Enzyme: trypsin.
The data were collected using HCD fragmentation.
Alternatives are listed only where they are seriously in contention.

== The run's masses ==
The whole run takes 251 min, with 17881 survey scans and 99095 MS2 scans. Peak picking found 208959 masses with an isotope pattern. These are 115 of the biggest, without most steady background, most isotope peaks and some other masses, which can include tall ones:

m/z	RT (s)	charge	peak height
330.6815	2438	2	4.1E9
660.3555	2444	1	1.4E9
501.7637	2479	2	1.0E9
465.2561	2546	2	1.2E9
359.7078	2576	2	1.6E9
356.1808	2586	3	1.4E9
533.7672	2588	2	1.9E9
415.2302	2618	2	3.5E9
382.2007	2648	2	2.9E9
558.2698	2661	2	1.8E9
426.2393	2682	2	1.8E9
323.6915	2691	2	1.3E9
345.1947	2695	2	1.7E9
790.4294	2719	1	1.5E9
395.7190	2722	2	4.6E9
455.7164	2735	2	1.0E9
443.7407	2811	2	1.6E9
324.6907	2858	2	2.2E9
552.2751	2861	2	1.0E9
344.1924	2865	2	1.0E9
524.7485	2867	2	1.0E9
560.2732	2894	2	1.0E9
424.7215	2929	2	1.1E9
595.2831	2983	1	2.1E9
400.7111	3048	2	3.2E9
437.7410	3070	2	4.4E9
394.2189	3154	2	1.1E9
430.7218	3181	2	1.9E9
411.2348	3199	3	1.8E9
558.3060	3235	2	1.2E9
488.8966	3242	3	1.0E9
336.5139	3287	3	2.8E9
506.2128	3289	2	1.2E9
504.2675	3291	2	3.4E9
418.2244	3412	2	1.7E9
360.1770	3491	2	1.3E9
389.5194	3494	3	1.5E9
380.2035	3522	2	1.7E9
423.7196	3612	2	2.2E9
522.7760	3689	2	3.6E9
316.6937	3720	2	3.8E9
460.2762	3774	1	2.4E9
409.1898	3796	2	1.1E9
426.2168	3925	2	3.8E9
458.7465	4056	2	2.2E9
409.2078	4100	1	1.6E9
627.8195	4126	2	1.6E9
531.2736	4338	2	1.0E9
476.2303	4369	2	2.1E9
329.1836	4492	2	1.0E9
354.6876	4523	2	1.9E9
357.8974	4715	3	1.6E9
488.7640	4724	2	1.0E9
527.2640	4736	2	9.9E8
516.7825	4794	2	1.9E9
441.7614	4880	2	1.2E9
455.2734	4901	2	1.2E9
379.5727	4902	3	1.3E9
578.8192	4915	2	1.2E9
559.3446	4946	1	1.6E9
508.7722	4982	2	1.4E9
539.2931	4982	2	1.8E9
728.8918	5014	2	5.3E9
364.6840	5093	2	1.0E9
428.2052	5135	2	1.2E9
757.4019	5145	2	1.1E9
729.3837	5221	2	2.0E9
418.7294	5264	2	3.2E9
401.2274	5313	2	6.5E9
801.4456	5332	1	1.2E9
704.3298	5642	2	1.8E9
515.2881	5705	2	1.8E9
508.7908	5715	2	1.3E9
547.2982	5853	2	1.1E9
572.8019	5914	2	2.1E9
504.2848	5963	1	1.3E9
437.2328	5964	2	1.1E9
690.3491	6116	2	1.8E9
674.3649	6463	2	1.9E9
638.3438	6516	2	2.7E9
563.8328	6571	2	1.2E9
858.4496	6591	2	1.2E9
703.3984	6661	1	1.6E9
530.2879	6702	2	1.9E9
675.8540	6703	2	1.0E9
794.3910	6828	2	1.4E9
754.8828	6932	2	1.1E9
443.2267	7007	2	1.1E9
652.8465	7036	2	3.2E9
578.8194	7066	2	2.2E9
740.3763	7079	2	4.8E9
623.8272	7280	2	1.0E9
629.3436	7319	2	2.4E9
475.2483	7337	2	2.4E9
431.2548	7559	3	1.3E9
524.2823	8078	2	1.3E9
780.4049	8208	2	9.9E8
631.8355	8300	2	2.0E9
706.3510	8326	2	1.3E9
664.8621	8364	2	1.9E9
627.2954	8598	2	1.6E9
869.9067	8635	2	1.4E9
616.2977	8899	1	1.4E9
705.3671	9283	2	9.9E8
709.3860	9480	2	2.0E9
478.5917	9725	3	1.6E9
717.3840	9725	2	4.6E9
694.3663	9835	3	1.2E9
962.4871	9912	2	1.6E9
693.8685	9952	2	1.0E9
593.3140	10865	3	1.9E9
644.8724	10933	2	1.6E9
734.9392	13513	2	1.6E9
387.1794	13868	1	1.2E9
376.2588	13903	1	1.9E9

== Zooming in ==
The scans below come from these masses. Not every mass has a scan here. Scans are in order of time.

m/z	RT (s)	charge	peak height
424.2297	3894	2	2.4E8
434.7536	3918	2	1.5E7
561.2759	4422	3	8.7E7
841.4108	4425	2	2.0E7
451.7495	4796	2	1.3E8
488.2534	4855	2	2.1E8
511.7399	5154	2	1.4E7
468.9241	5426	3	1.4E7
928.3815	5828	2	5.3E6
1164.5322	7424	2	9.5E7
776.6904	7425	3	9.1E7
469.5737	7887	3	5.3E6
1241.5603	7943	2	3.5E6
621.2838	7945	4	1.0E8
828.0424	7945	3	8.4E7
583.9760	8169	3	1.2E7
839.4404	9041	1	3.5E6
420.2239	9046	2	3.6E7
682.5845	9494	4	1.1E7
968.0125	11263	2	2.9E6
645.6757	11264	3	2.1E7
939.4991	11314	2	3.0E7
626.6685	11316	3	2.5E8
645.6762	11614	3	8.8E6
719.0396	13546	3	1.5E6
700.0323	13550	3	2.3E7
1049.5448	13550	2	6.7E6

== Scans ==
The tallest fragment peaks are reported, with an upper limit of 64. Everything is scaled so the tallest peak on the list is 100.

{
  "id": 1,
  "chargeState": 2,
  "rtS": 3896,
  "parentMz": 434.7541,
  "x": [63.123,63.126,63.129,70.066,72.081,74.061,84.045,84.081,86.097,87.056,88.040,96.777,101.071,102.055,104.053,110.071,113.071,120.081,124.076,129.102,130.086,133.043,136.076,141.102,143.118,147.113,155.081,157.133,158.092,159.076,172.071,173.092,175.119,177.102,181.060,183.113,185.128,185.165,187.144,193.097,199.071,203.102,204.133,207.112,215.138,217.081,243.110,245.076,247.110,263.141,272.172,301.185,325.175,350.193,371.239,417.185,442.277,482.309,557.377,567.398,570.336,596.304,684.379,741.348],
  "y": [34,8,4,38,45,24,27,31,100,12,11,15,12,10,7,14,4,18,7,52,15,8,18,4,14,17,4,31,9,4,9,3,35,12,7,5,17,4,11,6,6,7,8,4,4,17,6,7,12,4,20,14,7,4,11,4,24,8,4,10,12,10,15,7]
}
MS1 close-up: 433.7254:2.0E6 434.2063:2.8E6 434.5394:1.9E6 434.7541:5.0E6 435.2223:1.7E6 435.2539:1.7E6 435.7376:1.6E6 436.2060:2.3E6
Candidate: ALNQAVPR
Est. probability: 0.99
Other contenders: none
Labelled peaks: immonium P (70.066); immonium V (72.081); immonium Q-NH3 (84.045); immonium L/I (86.097); immonium N (87.056); immonium Q (101.071); a2 (157.133); y1-NH3 (158.092); y1 (175.119); b2 (185.128); y2 (272.172); y3 (371.239); y4 (442.277); y5 (570.336); y6 (684.379)

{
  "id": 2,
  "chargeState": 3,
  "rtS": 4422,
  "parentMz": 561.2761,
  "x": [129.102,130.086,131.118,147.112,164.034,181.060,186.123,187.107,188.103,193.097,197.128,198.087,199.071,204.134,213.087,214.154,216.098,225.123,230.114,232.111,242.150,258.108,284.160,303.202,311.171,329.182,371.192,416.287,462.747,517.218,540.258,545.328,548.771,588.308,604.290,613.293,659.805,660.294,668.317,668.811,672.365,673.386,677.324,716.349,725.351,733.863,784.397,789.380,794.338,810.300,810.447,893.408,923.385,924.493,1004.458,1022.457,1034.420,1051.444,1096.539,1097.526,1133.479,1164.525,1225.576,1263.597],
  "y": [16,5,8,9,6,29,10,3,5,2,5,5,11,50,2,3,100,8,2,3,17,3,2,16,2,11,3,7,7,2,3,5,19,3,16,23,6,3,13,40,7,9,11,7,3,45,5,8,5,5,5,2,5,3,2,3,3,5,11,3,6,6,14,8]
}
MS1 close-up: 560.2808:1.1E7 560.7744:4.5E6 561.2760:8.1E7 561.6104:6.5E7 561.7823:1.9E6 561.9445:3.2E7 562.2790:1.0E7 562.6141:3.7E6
Candidate: SQLQEGDNHQELVGK
Est. probability: 0.99
Other contenders: none
Labelled peaks: y1-H2O (129.102); y1-NH3 (130.086); y1 (147.112); y2-H2O (186.123); y2-NH3 (187.107); a2 (188.103); b2-H2O (198.087); b2-NH3 (199.071); y2 (204.134); internal QL-CO (214.154); b2 (216.098); internal QE-CO (230.114); internal QL (242.150); internal QE (258.108); y3 (303.202); b3-H2O (311.171); b3 (329.182); internal LQE (371.192); y4 (416.287); y8²⁺ (462.747); y10-NH3²⁺ (540.258); y5 (545.328); y10²⁺ (548.771); y11-H2O²⁺ (604.290); y11²⁺ (613.293); y12-H2O²⁺ (668.317); y12-NH3²⁺ (668.811); y6 (673.386); y12²⁺ (677.324); y13-NH3²⁺ (725.351); y13²⁺ (733.863); y14-NH3²⁺ (789.380); y7 (810.447); y8 (924.493); y10 (1096.539); y11 (1225.576)

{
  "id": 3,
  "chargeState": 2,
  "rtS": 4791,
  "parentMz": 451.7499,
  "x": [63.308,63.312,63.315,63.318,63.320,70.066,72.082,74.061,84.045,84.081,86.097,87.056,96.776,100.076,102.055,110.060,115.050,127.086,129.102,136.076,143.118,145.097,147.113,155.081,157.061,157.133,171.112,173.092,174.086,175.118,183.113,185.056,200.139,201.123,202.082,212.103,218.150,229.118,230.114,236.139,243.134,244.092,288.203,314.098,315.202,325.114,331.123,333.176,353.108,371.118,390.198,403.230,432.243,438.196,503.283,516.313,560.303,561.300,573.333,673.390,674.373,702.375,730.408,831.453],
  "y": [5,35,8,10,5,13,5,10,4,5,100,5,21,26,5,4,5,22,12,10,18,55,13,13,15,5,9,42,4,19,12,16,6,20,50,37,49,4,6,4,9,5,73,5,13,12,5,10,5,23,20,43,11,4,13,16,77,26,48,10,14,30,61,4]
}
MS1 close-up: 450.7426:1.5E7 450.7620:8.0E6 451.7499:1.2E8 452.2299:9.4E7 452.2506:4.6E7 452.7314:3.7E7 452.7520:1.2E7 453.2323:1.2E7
Candidate: ATGLGLGDAK
Est. probability: 0.99
Other contenders: none
Labelled peaks: immonium T (74.061); immonium K-NH3 (84.081); immonium L/I (86.097); y1-H2O (129.102); internal GL-CO (143.118); a2 (145.097); y1 (147.113); b2-H2O (155.081); internal GL (171.112); b2 (173.092); y2-H2O (200.139); y2-NH3 (201.123); b3-H2O (212.103); y2 (218.150); b3 (230.114); internal GDA (244.092); y3 (333.176); y4 (390.198); y5 (503.283); y6 (560.303); y7 (673.390); y8 (730.408); y9 (831.453)

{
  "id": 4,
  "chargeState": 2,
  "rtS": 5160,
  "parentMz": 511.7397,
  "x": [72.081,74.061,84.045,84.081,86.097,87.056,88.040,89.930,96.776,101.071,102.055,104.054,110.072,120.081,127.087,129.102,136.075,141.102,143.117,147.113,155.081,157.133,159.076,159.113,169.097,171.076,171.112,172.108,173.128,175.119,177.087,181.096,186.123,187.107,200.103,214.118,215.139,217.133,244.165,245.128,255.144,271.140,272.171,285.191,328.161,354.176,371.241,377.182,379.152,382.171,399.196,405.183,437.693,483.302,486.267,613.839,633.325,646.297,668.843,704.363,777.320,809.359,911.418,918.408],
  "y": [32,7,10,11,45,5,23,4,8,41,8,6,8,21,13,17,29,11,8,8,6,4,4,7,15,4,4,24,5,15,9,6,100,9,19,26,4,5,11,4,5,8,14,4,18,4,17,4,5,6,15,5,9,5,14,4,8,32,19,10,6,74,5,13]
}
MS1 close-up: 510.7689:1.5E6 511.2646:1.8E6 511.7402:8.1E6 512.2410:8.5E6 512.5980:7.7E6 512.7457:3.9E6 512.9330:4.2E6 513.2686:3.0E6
Candidate: NVYC(cam)DVPR
Est. probability: 0.99
Other contenders: none
Labelled peaks: immonium V (72.081); a1 (87.056); immonium D (88.040); immonium Y (136.075); y1 (175.119); a2 (186.123); b2 (214.118); y2-NH3 (255.144); y2 (272.171); y3 (371.241); b3 (377.182); y6²⁺ (405.183); y4 (486.267); y5 (646.297); y6 (809.359)

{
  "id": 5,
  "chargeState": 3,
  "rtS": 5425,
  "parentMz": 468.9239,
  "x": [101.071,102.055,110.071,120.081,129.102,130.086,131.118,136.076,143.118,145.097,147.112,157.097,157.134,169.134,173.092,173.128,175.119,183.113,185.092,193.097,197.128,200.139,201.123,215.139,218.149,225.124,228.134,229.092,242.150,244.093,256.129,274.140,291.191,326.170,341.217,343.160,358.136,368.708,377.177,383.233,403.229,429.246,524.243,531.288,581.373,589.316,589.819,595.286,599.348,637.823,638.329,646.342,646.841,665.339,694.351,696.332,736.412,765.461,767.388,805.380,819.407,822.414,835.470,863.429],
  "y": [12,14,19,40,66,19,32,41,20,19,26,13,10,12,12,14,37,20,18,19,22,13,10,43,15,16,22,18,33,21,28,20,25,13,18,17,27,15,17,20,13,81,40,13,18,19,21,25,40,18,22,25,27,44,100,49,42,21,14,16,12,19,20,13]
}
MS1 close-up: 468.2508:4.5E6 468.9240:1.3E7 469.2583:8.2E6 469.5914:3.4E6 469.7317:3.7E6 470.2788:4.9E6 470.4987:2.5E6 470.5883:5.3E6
Candidate: INNEVVHGIPNAK
Est. probability: 0.99
Other contenders: none
Labelled peaks: immonium E (102.055); immonium H (110.071); y1-H2O (129.102); y1-NH3 (130.086); y1 (147.112); a2 (200.139); y2-NH3 (201.123); y2 (218.149); b2 (228.134); internal NEV (343.160); internal NNE (358.136); y7²⁺ (368.708); y4 (429.246); y11²⁺ (589.316); y11²⁺ isotope (589.819); y6 (599.348); y12-NH3²⁺ (637.823); y12-NH3²⁺ isotope (638.329); y12²⁺ (646.342); y12²⁺ isotope (646.841); y7 (736.412); y8 (835.470); b8 (863.429)

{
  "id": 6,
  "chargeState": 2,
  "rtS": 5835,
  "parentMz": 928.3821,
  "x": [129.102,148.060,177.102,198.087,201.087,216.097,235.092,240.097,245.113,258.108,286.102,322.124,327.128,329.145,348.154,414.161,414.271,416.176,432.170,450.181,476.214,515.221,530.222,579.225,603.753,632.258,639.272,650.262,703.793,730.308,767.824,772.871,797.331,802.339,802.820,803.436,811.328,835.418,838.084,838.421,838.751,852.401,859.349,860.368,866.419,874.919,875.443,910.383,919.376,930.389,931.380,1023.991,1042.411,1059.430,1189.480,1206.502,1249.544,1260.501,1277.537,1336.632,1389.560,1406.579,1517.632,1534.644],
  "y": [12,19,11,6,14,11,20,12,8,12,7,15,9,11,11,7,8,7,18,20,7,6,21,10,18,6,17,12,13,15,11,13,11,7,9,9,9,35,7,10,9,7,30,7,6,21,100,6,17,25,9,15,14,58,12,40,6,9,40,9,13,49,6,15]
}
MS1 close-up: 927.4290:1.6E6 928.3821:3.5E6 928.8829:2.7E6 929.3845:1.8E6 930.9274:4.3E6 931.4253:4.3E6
Candidate: QDRDSGAEAEFAEQSSE
Est. probability: 0.99
Other contenders: none
Labelled peaks: y1 (148.060); internal AE (201.087); a2 (216.097); y2 (235.092); internal EQ-H2O (240.097); internal EQ (258.108); y3 (322.124); internal AEQ (329.145); internal AEF (348.154); internal AEQS (416.176); y4-H2O (432.170); y4 (450.181); internal FAEQ (476.214); b4 (515.221); b10²⁺ (530.222); y5 (579.225); b11²⁺ (603.753); y6-H2O (632.258); b12²⁺ (639.272); y6 (650.262); b13²⁺ (703.793); b7 (730.308); b14²⁺ (767.824); y7 (797.331); b15-H2O²⁺ (802.339); b15-NH3²⁺ (802.820); b8 (859.349); parent-H2O²⁺ (919.376); b9 (930.389); b10-NH3 (1042.411); b10 (1059.430); b11-NH3 (1189.480); b11 (1206.502); a12 (1249.544); b12-NH3 (1260.501); b12 (1277.537); b13-NH3 (1389.560); b13 (1406.579); b14 (1534.644)

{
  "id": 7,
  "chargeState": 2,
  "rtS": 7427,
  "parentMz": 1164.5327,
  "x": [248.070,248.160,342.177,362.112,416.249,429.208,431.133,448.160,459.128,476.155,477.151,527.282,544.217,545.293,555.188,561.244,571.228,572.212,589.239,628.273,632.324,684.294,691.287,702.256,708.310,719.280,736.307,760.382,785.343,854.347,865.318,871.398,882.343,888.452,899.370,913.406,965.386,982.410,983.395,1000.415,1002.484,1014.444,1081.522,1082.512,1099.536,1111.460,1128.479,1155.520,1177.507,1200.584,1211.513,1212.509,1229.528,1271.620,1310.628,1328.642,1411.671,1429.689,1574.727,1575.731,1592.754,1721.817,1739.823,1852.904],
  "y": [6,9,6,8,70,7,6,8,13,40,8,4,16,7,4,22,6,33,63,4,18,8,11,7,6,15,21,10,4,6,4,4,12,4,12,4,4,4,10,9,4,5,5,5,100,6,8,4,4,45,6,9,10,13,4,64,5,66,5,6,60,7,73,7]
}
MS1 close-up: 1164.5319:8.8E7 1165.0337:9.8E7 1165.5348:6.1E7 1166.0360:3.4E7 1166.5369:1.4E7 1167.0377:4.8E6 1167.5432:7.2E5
Candidate: C(cam)SNNIFYTGATPNQQSEPATK
Est. probability: 0.99
Other contenders: none
Labelled peaks: b2 (248.070); y2 (248.160); internal NNI (342.177); b3 (362.112); y4 (416.249); internal SNNI (429.208); a4 (448.160); b4-NH3 (459.128); b4 (476.155); y5-H2O (527.282); y5 (545.293); a5 (561.244); b5-H2O (571.228); b5-NH3 (572.212); b5 (589.239); y6 (632.324); internal PNQQSE (684.294); a6 (708.310); b6-NH3 (719.280); b6 (736.307); y7 (760.382); b7-NH3 (882.343); b7 (899.370); b8-H2O (982.410); b8-NH3 (983.395); b8 (1000.415); y9 (1002.484); y10-H2O (1081.522); y10-NH3 (1082.512); y10 (1099.536); b10 (1128.479); parent-H2O²⁺ (1155.520); y11 (1200.584); b11-H2O (1211.513); b11-H2O isotope (1212.509); b11 (1229.528); y12 (1271.620); y13-H2O (1310.628); y13 (1328.642); y14-H2O (1411.671); y14 (1429.689); y15-NH3 (1575.731); y15 (1592.754); y16-H2O (1721.817); y16 (1739.823); y17 (1852.904)

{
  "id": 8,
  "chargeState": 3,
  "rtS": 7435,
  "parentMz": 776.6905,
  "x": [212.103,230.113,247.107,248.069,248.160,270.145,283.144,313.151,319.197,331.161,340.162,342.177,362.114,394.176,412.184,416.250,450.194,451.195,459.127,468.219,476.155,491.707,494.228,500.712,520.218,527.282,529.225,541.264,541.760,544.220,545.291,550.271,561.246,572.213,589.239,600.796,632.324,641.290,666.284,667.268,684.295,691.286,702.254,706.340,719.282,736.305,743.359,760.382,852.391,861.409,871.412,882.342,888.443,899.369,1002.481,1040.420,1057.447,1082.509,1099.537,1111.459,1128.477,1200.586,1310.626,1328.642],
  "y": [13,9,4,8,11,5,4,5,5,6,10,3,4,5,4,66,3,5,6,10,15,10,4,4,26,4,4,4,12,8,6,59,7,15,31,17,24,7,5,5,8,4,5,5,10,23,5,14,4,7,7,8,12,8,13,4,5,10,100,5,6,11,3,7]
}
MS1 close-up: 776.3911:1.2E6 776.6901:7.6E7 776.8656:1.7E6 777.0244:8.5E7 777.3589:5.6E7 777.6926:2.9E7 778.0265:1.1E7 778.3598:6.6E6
The same neutral mass as scan 7, at another charge and at about the same time. Recurring here: that scan's y4, y5, y6, y7, y9, y10, y11 and y13.
Candidate: C(cam)SNNIFYTGATPNQQSEPATK
Est. probability: 0.99
Other contenders: none
Labelled peaks: internal PN (212.103); internal TGA (230.113); b2 (248.069); y2 (248.160); internal ATP (270.145); internal TPN (313.151); y3 (319.197); internal TGAT (331.161); internal PNQ (340.162); internal NNI (342.177); b3 (362.114); internal FYT-H2O (394.176); internal FYT (412.184); y4 (416.250); b4-NH3 (459.127); internal PNQQ (468.219); b4 (476.155); y5-H2O (527.282); y10-H2O²⁺ (541.264); y10-NH3²⁺ (541.760); y5 (545.291); y10²⁺ (550.271); a5 (561.246); b5-NH3 (572.213); b5 (589.239); y11²⁺ (600.796); y6 (632.324); internal PNQQSE (684.295); y14-H2O²⁺ (706.340); b6-NH3 (719.282); b6 (736.305); y7-NH3 (743.359); y7 (760.382); y16-H2O²⁺ (861.409); y8-NH3 (871.412); b7-NH3 (882.342); y8 (888.443); b7 (899.369); y9 (1002.481); b9-NH3 (1040.420); b9 (1057.447); y10-NH3 (1082.509); y10 (1099.537); b10-NH3 (1111.459); b10 (1128.477); y11 (1200.586); y13-H2O (1310.626); y13 (1328.642)

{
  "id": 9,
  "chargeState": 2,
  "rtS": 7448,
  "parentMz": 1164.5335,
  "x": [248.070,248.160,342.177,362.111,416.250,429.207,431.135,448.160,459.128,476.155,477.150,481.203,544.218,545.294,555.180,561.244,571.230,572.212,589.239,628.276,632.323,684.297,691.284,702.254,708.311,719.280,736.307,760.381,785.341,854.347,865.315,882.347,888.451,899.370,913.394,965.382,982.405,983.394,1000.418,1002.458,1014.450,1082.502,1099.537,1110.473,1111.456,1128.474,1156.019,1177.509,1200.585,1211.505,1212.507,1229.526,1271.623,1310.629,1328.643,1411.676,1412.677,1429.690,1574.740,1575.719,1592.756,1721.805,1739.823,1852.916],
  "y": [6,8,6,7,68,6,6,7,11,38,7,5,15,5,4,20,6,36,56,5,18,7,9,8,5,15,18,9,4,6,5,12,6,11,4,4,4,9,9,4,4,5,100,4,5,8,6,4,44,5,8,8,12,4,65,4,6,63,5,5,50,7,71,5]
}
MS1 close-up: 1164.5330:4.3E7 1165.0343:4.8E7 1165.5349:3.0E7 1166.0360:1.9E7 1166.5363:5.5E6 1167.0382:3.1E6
The same precursor as scan 7 and at about the same time. Recurring here: scan 7's y10, y11, y12, y13, y14, y15, y16 and y17.
Candidate: C(cam)SNNIFYTGATPNQQSEPATK
Est. probability: 0.99
Other contenders: none
Labelled peaks: b2 (248.070); y2 (248.160); internal NNI (342.177); b3 (362.111); y4 (416.250); internal SNNI (429.207); a4 (448.160); b4-NH3 (459.128); b4 (476.155); y5 (545.294); a5 (561.244); b5-H2O (571.230); b5-NH3 (572.212); b5 (589.239); y6 (632.323); internal PNQQSE (684.297); a6 (708.311); b6-NH3 (719.280); b6 (736.307); y7 (760.381); b7-NH3 (882.347); b7 (899.370); b8-H2O (982.405); b8-NH3 (983.394); b8 (1000.418); y10-NH3 (1082.502); y10 (1099.537); b10-H2O (1110.473); b10-NH3 (1111.456); b10 (1128.474); parent-NH3²⁺ (1156.019); y11 (1200.585); b11-H2O (1211.505); b11-NH3 (1212.507); b11 (1229.526); y12 (1271.623); y13-H2O (1310.629); y13 (1328.643); y14-H2O (1411.676); y14-H2O isotope (1412.677); y14 (1429.690); y15-H2O (1574.740); y15-NH3 (1575.719); y15 (1592.756); y16-H2O (1721.805); y16 (1739.823); y17 (1852.916)

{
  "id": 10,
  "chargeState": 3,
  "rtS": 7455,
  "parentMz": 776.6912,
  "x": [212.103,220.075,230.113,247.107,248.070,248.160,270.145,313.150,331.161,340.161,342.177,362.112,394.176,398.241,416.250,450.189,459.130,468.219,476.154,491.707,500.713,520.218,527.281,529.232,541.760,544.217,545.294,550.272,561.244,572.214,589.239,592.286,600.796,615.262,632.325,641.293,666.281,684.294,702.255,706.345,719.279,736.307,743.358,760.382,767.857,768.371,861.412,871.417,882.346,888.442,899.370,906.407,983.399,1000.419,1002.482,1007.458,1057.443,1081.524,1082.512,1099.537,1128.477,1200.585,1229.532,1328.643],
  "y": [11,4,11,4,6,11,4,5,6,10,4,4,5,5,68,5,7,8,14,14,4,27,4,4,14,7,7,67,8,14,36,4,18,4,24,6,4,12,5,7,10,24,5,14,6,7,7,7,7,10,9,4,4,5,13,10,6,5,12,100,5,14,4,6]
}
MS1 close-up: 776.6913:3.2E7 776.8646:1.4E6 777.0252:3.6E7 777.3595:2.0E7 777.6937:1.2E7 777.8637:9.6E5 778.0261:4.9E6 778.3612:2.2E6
Same neutral mass as scan 9, at another charge and at about the same time. The peaks in common include that scan's y2, y4, y5, y6, y7, y10, y11 and y13.
Candidate: C(cam)SNNIFYTGATPNQQSEPATK
Est. probability: 0.99
Other contenders: none
Labelled peaks: internal PN (212.103); a2 (220.075); internal TGA (230.113); b2 (248.070); y2 (248.160); internal ATP (270.145); internal TPN (313.150); internal TGAT (331.161); internal PNQ (340.161); internal NNI (342.177); b3 (362.112); y4-H2O (398.241); y4 (416.250); b4-NH3 (459.130); internal PNQQ (468.219); b4 (476.154); y5-H2O (527.281); y10-NH3²⁺ (541.760); y5 (545.294); y10²⁺ (550.272); a5 (561.244); b5-NH3 (572.214); b5 (589.239); y11-NH3²⁺ (592.286); y11²⁺ (600.796); y6 (632.325); internal PNQQSE (684.294); y14-H2O²⁺ (706.345); b6-NH3 (719.279); b6 (736.307); y7-NH3 (743.358); y7 (760.382); y16-H2O²⁺ (861.412); y8-NH3 (871.417); b7-NH3 (882.346); y8 (888.442); b7 (899.370); b8-NH3 (983.399); b8 (1000.419); y9 (1002.482); b9 (1057.443); y10-H2O (1081.524); y10-NH3 (1082.512); y10 (1099.537); b10 (1128.477); y11 (1200.585); b11 (1229.532); y13 (1328.643)

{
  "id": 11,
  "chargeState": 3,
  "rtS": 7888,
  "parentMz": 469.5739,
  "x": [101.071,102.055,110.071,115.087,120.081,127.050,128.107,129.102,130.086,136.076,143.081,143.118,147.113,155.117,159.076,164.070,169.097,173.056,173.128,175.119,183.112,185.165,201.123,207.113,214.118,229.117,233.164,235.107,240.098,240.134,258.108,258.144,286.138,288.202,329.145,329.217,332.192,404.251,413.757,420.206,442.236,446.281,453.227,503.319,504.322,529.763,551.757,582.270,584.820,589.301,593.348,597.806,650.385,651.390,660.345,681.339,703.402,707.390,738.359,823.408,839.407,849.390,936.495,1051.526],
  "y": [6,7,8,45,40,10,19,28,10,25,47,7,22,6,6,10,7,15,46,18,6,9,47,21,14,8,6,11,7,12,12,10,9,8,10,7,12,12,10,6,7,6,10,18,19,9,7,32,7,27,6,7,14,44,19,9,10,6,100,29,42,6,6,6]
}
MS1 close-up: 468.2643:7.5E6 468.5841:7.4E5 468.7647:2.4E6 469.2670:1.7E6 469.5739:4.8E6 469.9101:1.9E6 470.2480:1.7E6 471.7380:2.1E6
Candidate: AAAAADIYAFTGHK
Est. probability: 0.99
Other contenders: none
Labelled peaks: immonium H (110.071); a2 (115.087); immonium F (120.081); y1-H2O (129.102); y1-NH3 (130.086); immonium Y (136.076); b2 (143.081); y1 (147.113); b3 (214.118); internal AAD (258.108); internal AAAD (329.145); y4 (442.236); y6 (660.345); y7 (823.408); y8 (936.495); y9 (1051.526)

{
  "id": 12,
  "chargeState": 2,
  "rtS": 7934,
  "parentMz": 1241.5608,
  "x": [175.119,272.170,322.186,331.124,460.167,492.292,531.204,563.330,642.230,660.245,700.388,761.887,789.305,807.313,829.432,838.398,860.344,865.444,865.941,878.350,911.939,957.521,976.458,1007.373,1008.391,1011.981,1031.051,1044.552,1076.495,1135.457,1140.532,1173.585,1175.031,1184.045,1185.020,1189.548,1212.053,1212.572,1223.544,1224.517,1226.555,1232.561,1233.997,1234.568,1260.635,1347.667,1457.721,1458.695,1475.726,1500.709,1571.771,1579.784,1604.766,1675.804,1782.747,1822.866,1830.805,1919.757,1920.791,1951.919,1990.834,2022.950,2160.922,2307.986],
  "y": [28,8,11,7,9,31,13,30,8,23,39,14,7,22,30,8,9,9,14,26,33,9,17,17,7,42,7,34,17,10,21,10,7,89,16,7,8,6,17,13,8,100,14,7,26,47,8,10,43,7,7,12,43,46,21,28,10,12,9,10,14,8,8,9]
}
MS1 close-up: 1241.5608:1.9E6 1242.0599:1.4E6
Candidate: DSGAEAEFAEQSSESKEHAGLFR
Est. probability: 0.99
Other contenders: none
Labelled peaks: y1 (175.119); y2 (322.186); b4 (331.124); b5 (460.167); y4 (492.292); b6 (531.204); y5 (563.330); b7-H2O (642.230); b7 (660.245); y6 (700.388); b8-H2O (789.305); b8 (807.313); y7 (829.432); y15²⁺ (838.398); b9-H2O (860.344); b9 (878.350); y16²⁺ (911.939); y8 (957.521); y17²⁺ (976.458); y18²⁺ (1011.981); y9 (1044.552); y19²⁺ (1076.495); b11 (1135.457); y21²⁺ (1140.532); y10 (1173.585); y22-H2O²⁺ (1175.031); y22²⁺ (1184.045); parent-H2O²⁺ (1232.561); y11 (1260.635); y12 (1347.667); y13-H2O (1457.721); y13-NH3 (1458.695); y13 (1475.726); y14 (1604.766); y15 (1675.804); b17 (1782.747); y16 (1822.866); y17 (1951.919); b19 (1990.834); y18 (2022.950); b21 (2160.922); b22 (2307.986)

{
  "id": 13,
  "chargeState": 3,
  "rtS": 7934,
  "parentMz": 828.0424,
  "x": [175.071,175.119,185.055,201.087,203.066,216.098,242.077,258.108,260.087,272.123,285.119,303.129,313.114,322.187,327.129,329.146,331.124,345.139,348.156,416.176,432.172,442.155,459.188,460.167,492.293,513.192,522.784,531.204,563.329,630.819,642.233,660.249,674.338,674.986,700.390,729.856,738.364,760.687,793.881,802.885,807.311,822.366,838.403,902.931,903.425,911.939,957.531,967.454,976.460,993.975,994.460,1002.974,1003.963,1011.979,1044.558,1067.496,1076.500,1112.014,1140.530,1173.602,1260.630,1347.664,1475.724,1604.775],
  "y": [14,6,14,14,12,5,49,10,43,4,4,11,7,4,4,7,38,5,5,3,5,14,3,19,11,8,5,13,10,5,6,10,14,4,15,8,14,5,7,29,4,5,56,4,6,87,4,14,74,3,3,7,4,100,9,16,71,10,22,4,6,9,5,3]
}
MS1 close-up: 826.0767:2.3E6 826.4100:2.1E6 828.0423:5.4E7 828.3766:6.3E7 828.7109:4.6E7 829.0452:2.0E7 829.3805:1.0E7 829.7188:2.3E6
Same neutral mass as scan 12, in a different charge state and at about the same time. Shared peaks include that scan's y13, y14, y15²⁺, y16²⁺, y17²⁺, y18²⁺, y19²⁺ and y21²⁺.
Candidate: DSGAEAEFAEQSSESKEHAGLFR
Est. probability: 0.99
Other contenders: none
Labelled peaks: a2 (175.071); y1 (175.119); b2-H2O (185.055); internal AE (201.087); b2 (203.066); internal QS (216.098); b3-H2O (242.077); internal EQ (258.108); b3 (260.087); internal AEA (272.123); a4 (303.129); b4-H2O (313.114); y2 (322.187); internal EQS-H2O (327.129); internal AEQ (329.146); b4 (331.124); internal EQS (345.139); internal AEF (348.156); internal AEQS (416.176); a5 (432.172); b5-H2O (442.155); b5 (460.167); y4 (492.293); b6-H2O (513.192); y9²⁺ (522.784); b6 (531.204); y5 (563.329); y11²⁺ (630.819); b7-H2O (642.233); b7 (660.249); y12²⁺ (674.338); y6 (700.390); y13-NH3²⁺ (729.856); y13²⁺ (738.364); y21³⁺ (760.687); y14-H2O²⁺ (793.881); y14²⁺ (802.885); b8 (807.311); parent-NH3³⁺ (822.366); y15²⁺ (838.403); y16-H2O²⁺ (902.931); y16-NH3²⁺ (903.425); y16²⁺ (911.939); y8 (957.531); y17-H2O²⁺ (967.454); y17²⁺ (976.460); y18-H2O²⁺ (1002.974); y18²⁺ (1011.979); y9 (1044.558); y19-H2O²⁺ (1067.496); y19²⁺ (1076.500); y20²⁺ (1112.014); y21²⁺ (1140.530); y10 (1173.602); y11 (1260.630); y12 (1347.664); y13 (1475.724); y14 (1604.775)

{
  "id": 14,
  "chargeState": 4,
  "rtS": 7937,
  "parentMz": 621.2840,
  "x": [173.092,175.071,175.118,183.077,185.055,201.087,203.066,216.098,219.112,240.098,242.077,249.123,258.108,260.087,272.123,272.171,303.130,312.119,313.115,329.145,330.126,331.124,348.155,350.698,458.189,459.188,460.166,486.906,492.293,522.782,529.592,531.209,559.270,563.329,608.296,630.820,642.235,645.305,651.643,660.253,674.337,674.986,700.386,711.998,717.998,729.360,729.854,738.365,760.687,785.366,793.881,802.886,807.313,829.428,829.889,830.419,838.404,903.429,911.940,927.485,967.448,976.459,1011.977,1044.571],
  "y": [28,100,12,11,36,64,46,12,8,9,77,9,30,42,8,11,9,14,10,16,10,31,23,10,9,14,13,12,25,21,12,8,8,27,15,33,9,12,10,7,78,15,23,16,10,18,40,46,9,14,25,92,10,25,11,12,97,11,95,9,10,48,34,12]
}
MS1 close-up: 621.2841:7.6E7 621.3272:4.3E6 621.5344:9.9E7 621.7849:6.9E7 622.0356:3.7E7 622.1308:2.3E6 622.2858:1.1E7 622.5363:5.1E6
Same neutral mass as scan 12, in a different charge state and at about the same time. Recurring here: that scan's y4, y5, y6, y7, y15²⁺, y16²⁺, y17²⁺ and y18²⁺.
Candidate: DSGAEAEFAEQSSESKEHAGLFR
Est. probability: 0.99
Other contenders: none
Labelled peaks: internal AE-CO (173.092); a2 (175.071); y1 (175.118); internal AE-H2O (183.077); b2-H2O (185.055); internal AE (201.087); b2 (203.066); internal QS (216.098); internal FA (219.112); internal EQ-H2O (240.098); b3-H2O (242.077); internal EQ (258.108); b3 (260.087); internal AEA (272.123); a4 (303.130); b4-H2O (313.115); internal AEQ (329.145); b4 (331.124); internal AEF (348.155); y6²⁺ (350.698); b5 (460.166); y4 (492.293); y9²⁺ (522.782); b6 (531.209); y15³⁺ (559.270); y5 (563.329); y16³⁺ (608.296); y11²⁺ (630.820); b7-H2O (642.235); y12²⁺ (674.337); y18³⁺ (674.986); y6 (700.386); y19³⁺ (717.998); y13-H2O²⁺ (729.360); y13-NH3²⁺ (729.854); y13²⁺ (738.365); y21³⁺ (760.687); y14-H2O²⁺ (793.881); y14²⁺ (802.886); b8 (807.313); y7 (829.428); y15-NH3²⁺ (829.889); y15²⁺ (838.404); y16-NH3²⁺ (903.429); y16²⁺ (911.940); y17-H2O²⁺ (967.448); y17²⁺ (976.459); y18²⁺ (1011.977)

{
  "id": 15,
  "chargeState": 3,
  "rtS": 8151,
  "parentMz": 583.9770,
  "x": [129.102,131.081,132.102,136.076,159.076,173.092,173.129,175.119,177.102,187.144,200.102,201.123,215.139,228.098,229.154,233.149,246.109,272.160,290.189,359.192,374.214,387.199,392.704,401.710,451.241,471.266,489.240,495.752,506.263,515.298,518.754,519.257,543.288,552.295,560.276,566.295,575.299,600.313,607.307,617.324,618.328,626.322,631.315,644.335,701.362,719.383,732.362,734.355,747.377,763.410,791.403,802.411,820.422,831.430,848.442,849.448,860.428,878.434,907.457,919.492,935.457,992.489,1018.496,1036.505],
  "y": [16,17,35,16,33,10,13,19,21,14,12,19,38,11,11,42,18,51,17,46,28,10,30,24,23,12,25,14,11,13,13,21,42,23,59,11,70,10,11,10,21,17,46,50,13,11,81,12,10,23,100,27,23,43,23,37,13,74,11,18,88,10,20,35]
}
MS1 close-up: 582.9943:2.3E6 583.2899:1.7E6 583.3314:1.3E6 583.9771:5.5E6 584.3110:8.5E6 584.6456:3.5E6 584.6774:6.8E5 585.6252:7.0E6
Candidate: M(ox)K(cam)SVVTTVVTAADAAGR
Est. probability: 0.50
Other contenders: (cam)-M(ox)KSVVTTVVTAADAAGR (0.15)
Labelled peaks (best match): y1 (175.119); internal AAG (200.102); internal VTA (272.160); y4 (374.214); b7-H2O²⁺ (401.710); b8-H2O²⁺ (451.241); y5 (489.240); b4 (519.257); y6 (560.276); b5-H2O (600.313); b5 (618.328); y7 (631.315); b6-H2O (701.362); y8 (732.362); b7-H2O (802.411); b7 (820.422); y9 (831.430); b8 (919.492)

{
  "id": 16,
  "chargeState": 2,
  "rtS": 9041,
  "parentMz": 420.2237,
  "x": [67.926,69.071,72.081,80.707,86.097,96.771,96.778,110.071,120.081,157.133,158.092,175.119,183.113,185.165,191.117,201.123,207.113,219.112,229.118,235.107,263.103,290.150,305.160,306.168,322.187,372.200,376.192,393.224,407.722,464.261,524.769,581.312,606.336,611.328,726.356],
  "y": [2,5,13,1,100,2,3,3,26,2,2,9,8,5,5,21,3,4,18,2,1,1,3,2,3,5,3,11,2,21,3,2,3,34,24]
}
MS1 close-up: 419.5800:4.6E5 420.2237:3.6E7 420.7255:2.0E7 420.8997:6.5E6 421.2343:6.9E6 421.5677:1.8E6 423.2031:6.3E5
Candidate: IDFAAFR
Est. probability: 0.99
Other contenders: none
Labelled peaks: immonium L/I (86.097); immonium F (120.081); y1-NH3 (158.092); y1 (175.119); internal FA-CO (191.117); a2 (201.123); internal FA (219.112); b2 (229.118); internal DF-CO (235.107); internal DF (263.103); internal FAA (290.150); y2-NH3 (305.160); y5²⁺ (306.168); y2 (322.187); y3 (393.224); y4 (464.261); y5 (611.328); y6 (726.356)

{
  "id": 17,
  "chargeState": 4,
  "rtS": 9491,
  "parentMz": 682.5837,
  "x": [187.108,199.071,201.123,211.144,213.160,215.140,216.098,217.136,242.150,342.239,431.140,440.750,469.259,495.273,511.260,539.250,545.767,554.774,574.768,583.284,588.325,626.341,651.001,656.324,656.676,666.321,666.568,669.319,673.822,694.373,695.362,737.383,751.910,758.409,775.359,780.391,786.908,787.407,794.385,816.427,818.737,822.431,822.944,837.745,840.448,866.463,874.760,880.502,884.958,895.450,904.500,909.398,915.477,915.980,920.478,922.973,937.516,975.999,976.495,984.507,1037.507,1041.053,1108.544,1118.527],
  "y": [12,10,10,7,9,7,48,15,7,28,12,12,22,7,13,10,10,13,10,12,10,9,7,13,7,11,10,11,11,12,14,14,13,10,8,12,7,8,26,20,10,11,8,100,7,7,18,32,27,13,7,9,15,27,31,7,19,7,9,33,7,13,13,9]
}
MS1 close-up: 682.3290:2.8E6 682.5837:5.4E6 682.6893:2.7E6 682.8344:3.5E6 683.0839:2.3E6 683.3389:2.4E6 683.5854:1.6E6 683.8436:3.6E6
Candidate: SQGDEEIQAHELVDRDGGVFQQLR picked at isotope +1
Est. probability: 0.99
Other contenders: none
Labelled peaks: b2-NH3 (199.071); internal LV (213.160); b2 (216.098); internal IQ (242.150); internal GDEE (431.140); y10²⁺ (588.325); y17³⁺ (656.676); y18³⁺ (694.373); y12²⁺ (695.362); y19³⁺ (737.383); y13²⁺ (751.910); y20³⁺ (780.391); y14²⁺ (816.427); y21³⁺ (818.737); y22³⁺ (837.745); y15²⁺ (884.958); y8 (904.500); y16²⁺ (920.478); y17-NH3²⁺ (975.999); y17-NH3²⁺ isotope (976.495); y17²⁺ (984.507); y18²⁺ (1041.053)

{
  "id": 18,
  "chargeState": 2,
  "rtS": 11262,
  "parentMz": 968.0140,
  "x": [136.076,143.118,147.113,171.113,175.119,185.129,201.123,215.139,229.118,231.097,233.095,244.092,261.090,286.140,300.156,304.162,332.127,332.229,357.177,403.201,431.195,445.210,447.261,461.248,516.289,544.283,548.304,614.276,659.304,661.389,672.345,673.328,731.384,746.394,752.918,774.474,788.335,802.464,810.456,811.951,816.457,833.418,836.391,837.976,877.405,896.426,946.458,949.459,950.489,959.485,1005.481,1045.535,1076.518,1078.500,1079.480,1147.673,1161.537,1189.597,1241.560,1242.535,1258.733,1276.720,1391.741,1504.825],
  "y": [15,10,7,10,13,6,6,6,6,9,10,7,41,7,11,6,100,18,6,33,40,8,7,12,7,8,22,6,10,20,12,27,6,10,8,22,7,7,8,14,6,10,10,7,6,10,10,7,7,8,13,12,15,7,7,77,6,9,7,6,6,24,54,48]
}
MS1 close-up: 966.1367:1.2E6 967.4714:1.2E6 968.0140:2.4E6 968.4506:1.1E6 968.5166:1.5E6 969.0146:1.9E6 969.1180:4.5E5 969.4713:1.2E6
Candidate: MEAVLDEPYILLTDK(cam)K
Est. probability: 0.90
Other contenders: none
Labelled peaks: immonium Y (136.076); internal AV-CO (143.118); y1 (147.113); internal AV (171.113); internal LD-CO (201.123); internal LT (215.139); internal LD (229.118); a2 (233.095); b2 (261.090); internal EAV (300.156); b3 (332.127); y2 (332.229); a4 (403.201); b4 (431.195); y3 (447.261); a5 (516.289); b5 (544.283); y4 (548.304); b6 (659.304); y5 (661.389); y12²⁺ (752.918); y6 (774.474); y14²⁺ (837.976); y9 (1147.673); b10 (1161.537); y10 (1276.720); y11 (1391.741); y12 (1504.825)

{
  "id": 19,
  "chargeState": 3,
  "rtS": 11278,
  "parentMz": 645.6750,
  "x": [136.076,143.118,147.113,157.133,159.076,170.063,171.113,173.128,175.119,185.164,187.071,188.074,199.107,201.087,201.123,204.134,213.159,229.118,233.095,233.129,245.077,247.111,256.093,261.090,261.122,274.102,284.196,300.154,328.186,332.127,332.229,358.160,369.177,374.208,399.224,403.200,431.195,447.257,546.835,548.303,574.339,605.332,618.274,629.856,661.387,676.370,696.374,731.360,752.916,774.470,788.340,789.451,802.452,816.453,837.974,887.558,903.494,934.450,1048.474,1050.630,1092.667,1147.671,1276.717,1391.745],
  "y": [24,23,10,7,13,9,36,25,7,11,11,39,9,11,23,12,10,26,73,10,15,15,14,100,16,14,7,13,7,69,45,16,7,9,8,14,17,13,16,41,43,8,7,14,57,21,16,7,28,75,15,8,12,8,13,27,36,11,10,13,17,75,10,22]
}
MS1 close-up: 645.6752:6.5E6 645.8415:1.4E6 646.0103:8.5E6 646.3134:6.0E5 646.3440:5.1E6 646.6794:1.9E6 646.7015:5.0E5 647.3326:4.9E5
Candidate: MEAVLDEPYILLTDKK(cam)
Est. probability: 0.45
Other contenders: MEAVLDEPYILLTDK(cam)K (0.30)
Labelled peaks (best match): immonium Y (136.076); internal AV-CO (143.118); internal AV (171.113); internal VL-CO (185.164); internal EA (201.087); internal LD-CO (201.123); y1 (204.134); internal VL (213.159); internal LD (229.118); a2 (233.095); internal PY-CO (233.129); internal DE (245.077); b2 (261.090); internal PY (261.122); internal AVL (284.196); internal EAV (300.154); internal VLD (328.186); b3 (332.127); y2 (332.229); internal LDE (358.160); internal PYI (374.208); internal AVLD (399.224); a4 (403.200); b4 (431.195); y3 (447.257); y4 (548.303); y9²⁺ (574.339); y10-H2O²⁺ (629.856); y5 (661.387); y11²⁺ (696.374); y12²⁺ (752.916); y6 (774.470); y13²⁺ (802.452); y14²⁺ (837.974); y7 (887.558); b9 (1048.474); y9 (1147.671); y10 (1276.717); y11 (1391.745)

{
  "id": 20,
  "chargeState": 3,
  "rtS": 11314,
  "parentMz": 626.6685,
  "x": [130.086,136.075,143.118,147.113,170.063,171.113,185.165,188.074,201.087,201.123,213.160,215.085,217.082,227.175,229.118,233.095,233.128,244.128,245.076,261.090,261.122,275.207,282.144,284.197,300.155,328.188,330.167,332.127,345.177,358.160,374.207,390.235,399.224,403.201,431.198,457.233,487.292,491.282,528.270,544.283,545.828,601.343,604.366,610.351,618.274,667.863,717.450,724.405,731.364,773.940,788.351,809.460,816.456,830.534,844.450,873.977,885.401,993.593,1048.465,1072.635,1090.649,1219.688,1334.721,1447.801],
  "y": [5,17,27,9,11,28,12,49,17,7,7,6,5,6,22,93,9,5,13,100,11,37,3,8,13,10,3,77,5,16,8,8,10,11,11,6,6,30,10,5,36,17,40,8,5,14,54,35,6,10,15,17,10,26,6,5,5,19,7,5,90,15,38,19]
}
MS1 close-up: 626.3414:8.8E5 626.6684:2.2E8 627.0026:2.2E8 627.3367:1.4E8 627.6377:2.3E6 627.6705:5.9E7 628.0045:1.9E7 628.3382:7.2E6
Against scan 18, the neutral mass is about 57.03 Da lighter. Recurring here: scan 18's b2, b3, b4, b5 and y1. Shifted by that mass: that scan's y2 to 275.207, y3 to 390.235, y4 to 491.282, y5 to 604.366, y6 to 717.450.
Candidate: MEAVLDEPYILLTDKK
Est. probability: 0.99
Other contenders: none
Labelled peaks: y1-NH3 (130.086); immonium Y (136.075); internal AV-CO (143.118); y1 (147.113); internal AV (171.113); internal VL-CO (185.165); internal EA (201.087); internal LD-CO (201.123); internal VL (213.160); internal TD (217.082); internal IL (227.175); internal LD (229.118); a2 (233.095); internal PY-CO (233.128); internal DK (244.128); internal DE (245.076); b2 (261.090); internal PY (261.122); y2 (275.207); internal EAV-H2O (282.144); internal AVL (284.197); internal EAV (300.155); internal VLD (328.188); internal LTD (330.167); b3 (332.127); internal TDK (345.177); internal LDE (358.160); internal PYI (374.207); y3 (390.235); internal AVLD (399.224); a4 (403.201); b4 (431.198); internal PYIL (487.292); y4 (491.282); b5 (544.283); y9²⁺ (545.828); y10-H2O²⁺ (601.343); y5 (604.366); y10²⁺ (610.351); y11²⁺ (667.863); y6 (717.450); y12²⁺ (724.405); y13²⁺ (773.940); b7 (788.351); y14²⁺ (809.460); y7 (830.534); y15²⁺ (873.977); b8 (885.401); y8 (993.593); b9 (1048.465); y9-H2O (1072.635); y9 (1090.649); y10 (1219.688); y11 (1334.721); y12 (1447.801)

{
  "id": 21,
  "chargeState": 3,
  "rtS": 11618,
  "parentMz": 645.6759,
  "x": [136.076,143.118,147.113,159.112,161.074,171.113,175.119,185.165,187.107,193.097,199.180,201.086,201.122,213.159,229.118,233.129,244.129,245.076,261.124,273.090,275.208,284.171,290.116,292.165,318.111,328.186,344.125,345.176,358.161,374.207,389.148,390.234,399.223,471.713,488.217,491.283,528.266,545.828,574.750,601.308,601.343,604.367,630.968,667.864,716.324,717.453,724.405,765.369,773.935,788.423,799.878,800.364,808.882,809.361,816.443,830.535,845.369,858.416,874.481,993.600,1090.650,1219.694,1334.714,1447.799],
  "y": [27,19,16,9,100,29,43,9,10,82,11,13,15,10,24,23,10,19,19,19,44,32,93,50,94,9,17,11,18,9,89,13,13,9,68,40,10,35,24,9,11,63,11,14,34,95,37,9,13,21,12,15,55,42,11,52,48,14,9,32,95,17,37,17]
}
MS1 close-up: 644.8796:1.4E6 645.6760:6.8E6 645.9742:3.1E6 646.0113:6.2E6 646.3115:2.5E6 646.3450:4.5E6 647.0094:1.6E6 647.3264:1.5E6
Candidate: (cam)-MEAVLDEPYILLTDKK
Est. probability: 0.35
Other contenders: M(cam)EAVLDEPYILLTDKK (0.25); ME(cam)AVLDEPYILLTDKK (0.10)
Labelled peaks (best match): immonium Y (136.076); internal AV-CO (143.118); y1 (147.113); a1 (161.074); internal AV (171.113); internal VL-CO (185.165); y3-NH3²⁺ (187.107); internal EA (201.086); internal LD-CO (201.122); internal VL (213.159); internal LD (229.118); internal PY-CO (233.129); internal DK (244.129); internal DE (245.076); internal PY (261.124); y2 (275.208); a2 (290.116); b2 (318.111); internal VLD (328.186); internal TDK (345.176); internal LDE (358.161); internal PYI (374.207); b3 (389.148); y3 (390.234); internal AVLD (399.223); b4 (488.217); y4 (491.283); y9²⁺ (545.828); y10-H2O²⁺ (601.343); y5 (604.367); y11²⁺ (667.864); b6 (716.324); y6 (717.453); y12²⁺ (724.405); y13²⁺ (773.935); y7 (830.535); b7 (845.369); y8 (993.600); y9 (1090.650); y10 (1219.694); y11 (1334.714); y12 (1447.799)

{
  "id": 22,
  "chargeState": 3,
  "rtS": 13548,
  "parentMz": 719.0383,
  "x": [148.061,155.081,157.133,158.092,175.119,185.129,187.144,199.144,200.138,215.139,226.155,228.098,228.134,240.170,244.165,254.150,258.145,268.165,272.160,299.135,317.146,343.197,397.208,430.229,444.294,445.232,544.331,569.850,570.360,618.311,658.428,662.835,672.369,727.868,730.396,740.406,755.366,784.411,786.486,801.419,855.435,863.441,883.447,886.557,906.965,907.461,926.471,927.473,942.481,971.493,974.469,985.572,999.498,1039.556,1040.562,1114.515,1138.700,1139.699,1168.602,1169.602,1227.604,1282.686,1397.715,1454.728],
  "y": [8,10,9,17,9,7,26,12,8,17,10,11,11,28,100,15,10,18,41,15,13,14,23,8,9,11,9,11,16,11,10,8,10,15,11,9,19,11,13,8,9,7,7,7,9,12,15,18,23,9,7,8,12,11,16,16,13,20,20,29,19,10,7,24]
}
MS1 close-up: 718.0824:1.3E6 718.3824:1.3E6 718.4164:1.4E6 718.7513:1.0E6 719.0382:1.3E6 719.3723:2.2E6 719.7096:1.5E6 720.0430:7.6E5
Candidate: (cam)-TLASSAIGGILDMIHNVEEK
Est. probability: 0.65
Other contenders: none
Labelled peaks: internal IGG (228.134); a2 (244.165); b2-H2O (254.150); y2-H2O (258.145); b2 (272.160); internal ASSA (317.146); b3 (343.197); b4 (430.229); y5 (618.311); y13²⁺ (727.868); y6 (755.366); y14²⁺ (784.411); y16²⁺ (863.441); y17²⁺ (906.965); y17²⁺ isotope (907.461); y18²⁺ (942.481); y8 (999.498); y9 (1114.515); y10 (1227.604); y12 (1397.715); y13 (1454.728)

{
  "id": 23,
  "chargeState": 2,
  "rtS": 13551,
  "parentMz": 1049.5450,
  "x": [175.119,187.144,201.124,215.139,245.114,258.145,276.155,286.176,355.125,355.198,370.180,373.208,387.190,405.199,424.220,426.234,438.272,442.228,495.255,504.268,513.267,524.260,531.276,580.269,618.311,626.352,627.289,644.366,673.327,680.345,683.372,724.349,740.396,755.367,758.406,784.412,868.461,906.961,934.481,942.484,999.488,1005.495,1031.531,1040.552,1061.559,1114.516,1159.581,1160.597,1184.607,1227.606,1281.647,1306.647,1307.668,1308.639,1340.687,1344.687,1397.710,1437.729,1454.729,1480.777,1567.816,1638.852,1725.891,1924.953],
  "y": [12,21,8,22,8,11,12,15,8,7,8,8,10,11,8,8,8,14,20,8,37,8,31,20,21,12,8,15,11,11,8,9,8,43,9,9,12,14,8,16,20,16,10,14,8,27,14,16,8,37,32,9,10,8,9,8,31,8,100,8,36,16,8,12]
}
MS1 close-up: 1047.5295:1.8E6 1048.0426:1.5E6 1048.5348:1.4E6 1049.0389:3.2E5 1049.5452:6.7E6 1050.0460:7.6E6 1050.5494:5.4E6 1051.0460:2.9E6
Candidate: TLASSAIGGILDMIHNVEEK
Est. probability: 0.99
Other contenders: none
Labelled peaks: a2 (187.144); b2 (215.139); y2-H2O (258.145); y2 (276.155); b3 (286.176); b4-H2O (355.198); b4 (373.208); y3-H2O (387.190); y3 (405.199); b5-H2O (442.228); y4 (504.268); b6-H2O (513.267); b6 (531.276); y5 (618.311); b7-H2O (626.352); b7 (644.366); b8-H2O (683.372); b9-H2O (740.396); y6 (755.367); b9 (758.406); y14²⁺ (784.412); y7 (868.461); y17²⁺ (906.961); y18²⁺ (942.484); y8 (999.488); parent-H2O²⁺ (1040.552); y9 (1114.516); y10 (1227.606); y11 (1340.687); y12 (1397.710); y13 (1454.729); b15 (1480.777); y14 (1567.816); y15 (1638.852); y16 (1725.891)

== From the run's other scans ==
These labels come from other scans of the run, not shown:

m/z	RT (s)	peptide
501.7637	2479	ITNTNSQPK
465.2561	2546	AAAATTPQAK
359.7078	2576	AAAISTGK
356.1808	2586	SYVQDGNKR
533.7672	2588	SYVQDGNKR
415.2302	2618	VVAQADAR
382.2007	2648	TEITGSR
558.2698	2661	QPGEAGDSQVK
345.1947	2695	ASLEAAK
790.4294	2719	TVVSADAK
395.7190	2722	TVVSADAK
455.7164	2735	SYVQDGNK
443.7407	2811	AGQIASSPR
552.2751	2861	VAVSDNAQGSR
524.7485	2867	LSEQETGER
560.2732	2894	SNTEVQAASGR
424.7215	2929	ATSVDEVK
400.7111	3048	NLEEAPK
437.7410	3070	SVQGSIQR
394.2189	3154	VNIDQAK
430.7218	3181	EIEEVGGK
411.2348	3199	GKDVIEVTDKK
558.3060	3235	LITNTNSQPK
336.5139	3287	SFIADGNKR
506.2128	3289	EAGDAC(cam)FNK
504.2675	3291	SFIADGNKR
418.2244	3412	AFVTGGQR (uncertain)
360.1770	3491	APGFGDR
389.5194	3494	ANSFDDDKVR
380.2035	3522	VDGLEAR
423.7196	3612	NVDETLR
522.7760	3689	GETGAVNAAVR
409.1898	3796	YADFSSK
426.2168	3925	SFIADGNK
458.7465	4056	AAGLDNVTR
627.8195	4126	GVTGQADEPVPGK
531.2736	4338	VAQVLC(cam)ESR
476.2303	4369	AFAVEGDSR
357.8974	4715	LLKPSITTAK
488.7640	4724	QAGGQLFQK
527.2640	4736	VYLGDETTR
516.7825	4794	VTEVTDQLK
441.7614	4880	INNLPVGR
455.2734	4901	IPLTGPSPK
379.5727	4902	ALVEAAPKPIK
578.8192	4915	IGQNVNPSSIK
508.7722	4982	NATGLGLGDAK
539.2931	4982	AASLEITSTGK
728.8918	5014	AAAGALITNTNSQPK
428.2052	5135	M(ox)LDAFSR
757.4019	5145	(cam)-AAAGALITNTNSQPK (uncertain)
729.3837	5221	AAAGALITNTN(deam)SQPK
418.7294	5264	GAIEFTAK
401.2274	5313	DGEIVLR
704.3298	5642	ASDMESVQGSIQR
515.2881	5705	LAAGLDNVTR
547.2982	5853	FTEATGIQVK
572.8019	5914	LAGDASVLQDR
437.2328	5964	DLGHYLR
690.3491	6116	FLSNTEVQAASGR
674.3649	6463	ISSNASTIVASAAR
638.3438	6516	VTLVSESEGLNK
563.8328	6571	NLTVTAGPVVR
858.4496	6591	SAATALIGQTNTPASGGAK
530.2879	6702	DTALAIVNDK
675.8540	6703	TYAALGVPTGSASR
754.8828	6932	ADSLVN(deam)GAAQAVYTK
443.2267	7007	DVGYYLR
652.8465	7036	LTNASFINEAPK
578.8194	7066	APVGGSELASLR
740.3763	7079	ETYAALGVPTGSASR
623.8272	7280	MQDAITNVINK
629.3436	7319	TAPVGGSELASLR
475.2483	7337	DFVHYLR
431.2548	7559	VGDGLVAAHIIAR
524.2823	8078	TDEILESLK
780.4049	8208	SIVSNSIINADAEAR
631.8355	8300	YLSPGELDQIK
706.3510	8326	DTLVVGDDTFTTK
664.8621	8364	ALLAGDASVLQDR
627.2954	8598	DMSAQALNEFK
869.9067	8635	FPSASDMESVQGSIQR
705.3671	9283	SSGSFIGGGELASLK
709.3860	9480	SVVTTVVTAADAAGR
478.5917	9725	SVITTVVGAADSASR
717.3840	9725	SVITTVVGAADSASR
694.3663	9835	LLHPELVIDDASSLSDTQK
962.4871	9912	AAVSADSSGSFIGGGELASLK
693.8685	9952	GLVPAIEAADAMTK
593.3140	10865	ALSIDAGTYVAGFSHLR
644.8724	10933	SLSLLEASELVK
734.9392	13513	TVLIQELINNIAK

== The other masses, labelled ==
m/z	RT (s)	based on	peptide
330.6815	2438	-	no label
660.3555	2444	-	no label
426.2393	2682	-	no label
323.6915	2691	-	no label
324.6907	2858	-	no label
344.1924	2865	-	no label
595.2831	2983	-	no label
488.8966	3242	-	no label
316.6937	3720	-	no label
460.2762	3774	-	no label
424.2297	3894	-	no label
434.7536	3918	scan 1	ALNQAVPR
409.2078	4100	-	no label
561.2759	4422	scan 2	SQLQEGDNHQELVGK
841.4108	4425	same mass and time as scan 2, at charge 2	SQLQEGDNHQELVGK
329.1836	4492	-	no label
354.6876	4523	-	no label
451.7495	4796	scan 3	ATGLGLGDAK
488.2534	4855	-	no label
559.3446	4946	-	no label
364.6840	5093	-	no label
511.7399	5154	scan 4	NVYC(cam)DVPR
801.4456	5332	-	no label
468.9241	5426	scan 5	INNEVVHGIPNAK
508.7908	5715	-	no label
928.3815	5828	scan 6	QDRDSGAEAEFAEQSSE
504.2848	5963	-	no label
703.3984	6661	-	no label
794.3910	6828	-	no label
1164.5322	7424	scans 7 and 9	C(cam)SNNIFYTGATPNQQSEPATK
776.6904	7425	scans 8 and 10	C(cam)SNNIFYTGATPNQQSEPATK
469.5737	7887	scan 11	AAAAADIYAFTGHK
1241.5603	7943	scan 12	DSGAEAEFAEQSSESKEHAGLFR
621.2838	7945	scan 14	DSGAEAEFAEQSSESKEHAGLFR
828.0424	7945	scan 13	DSGAEAEFAEQSSESKEHAGLFR
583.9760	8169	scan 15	M(ox)K(cam)SVVTTVVTAADAAGR (uncertain)
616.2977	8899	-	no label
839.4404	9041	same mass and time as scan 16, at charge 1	IDFAAFR
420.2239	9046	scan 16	IDFAAFR
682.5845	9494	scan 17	SQGDEEIQAHELVDRDGGVFQQLR picked at isotope +1
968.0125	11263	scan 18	MEAVLDEPYILLTDK(cam)K
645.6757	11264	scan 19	MEAVLDEPYILLTDKK(cam) (only a guess)
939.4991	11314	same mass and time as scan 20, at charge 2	MEAVLDEPYILLTDKK
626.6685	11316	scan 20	MEAVLDEPYILLTDKK
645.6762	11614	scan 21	(cam)-MEAVLDEPYILLTDKK (only a guess)
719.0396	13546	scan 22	(cam)-TLASSAIGGILDMIHNVEEK (uncertain)
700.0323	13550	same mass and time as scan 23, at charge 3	TLASSAIGGILDMIHNVEEK
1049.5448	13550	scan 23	TLASSAIGGILDMIHNVEEK
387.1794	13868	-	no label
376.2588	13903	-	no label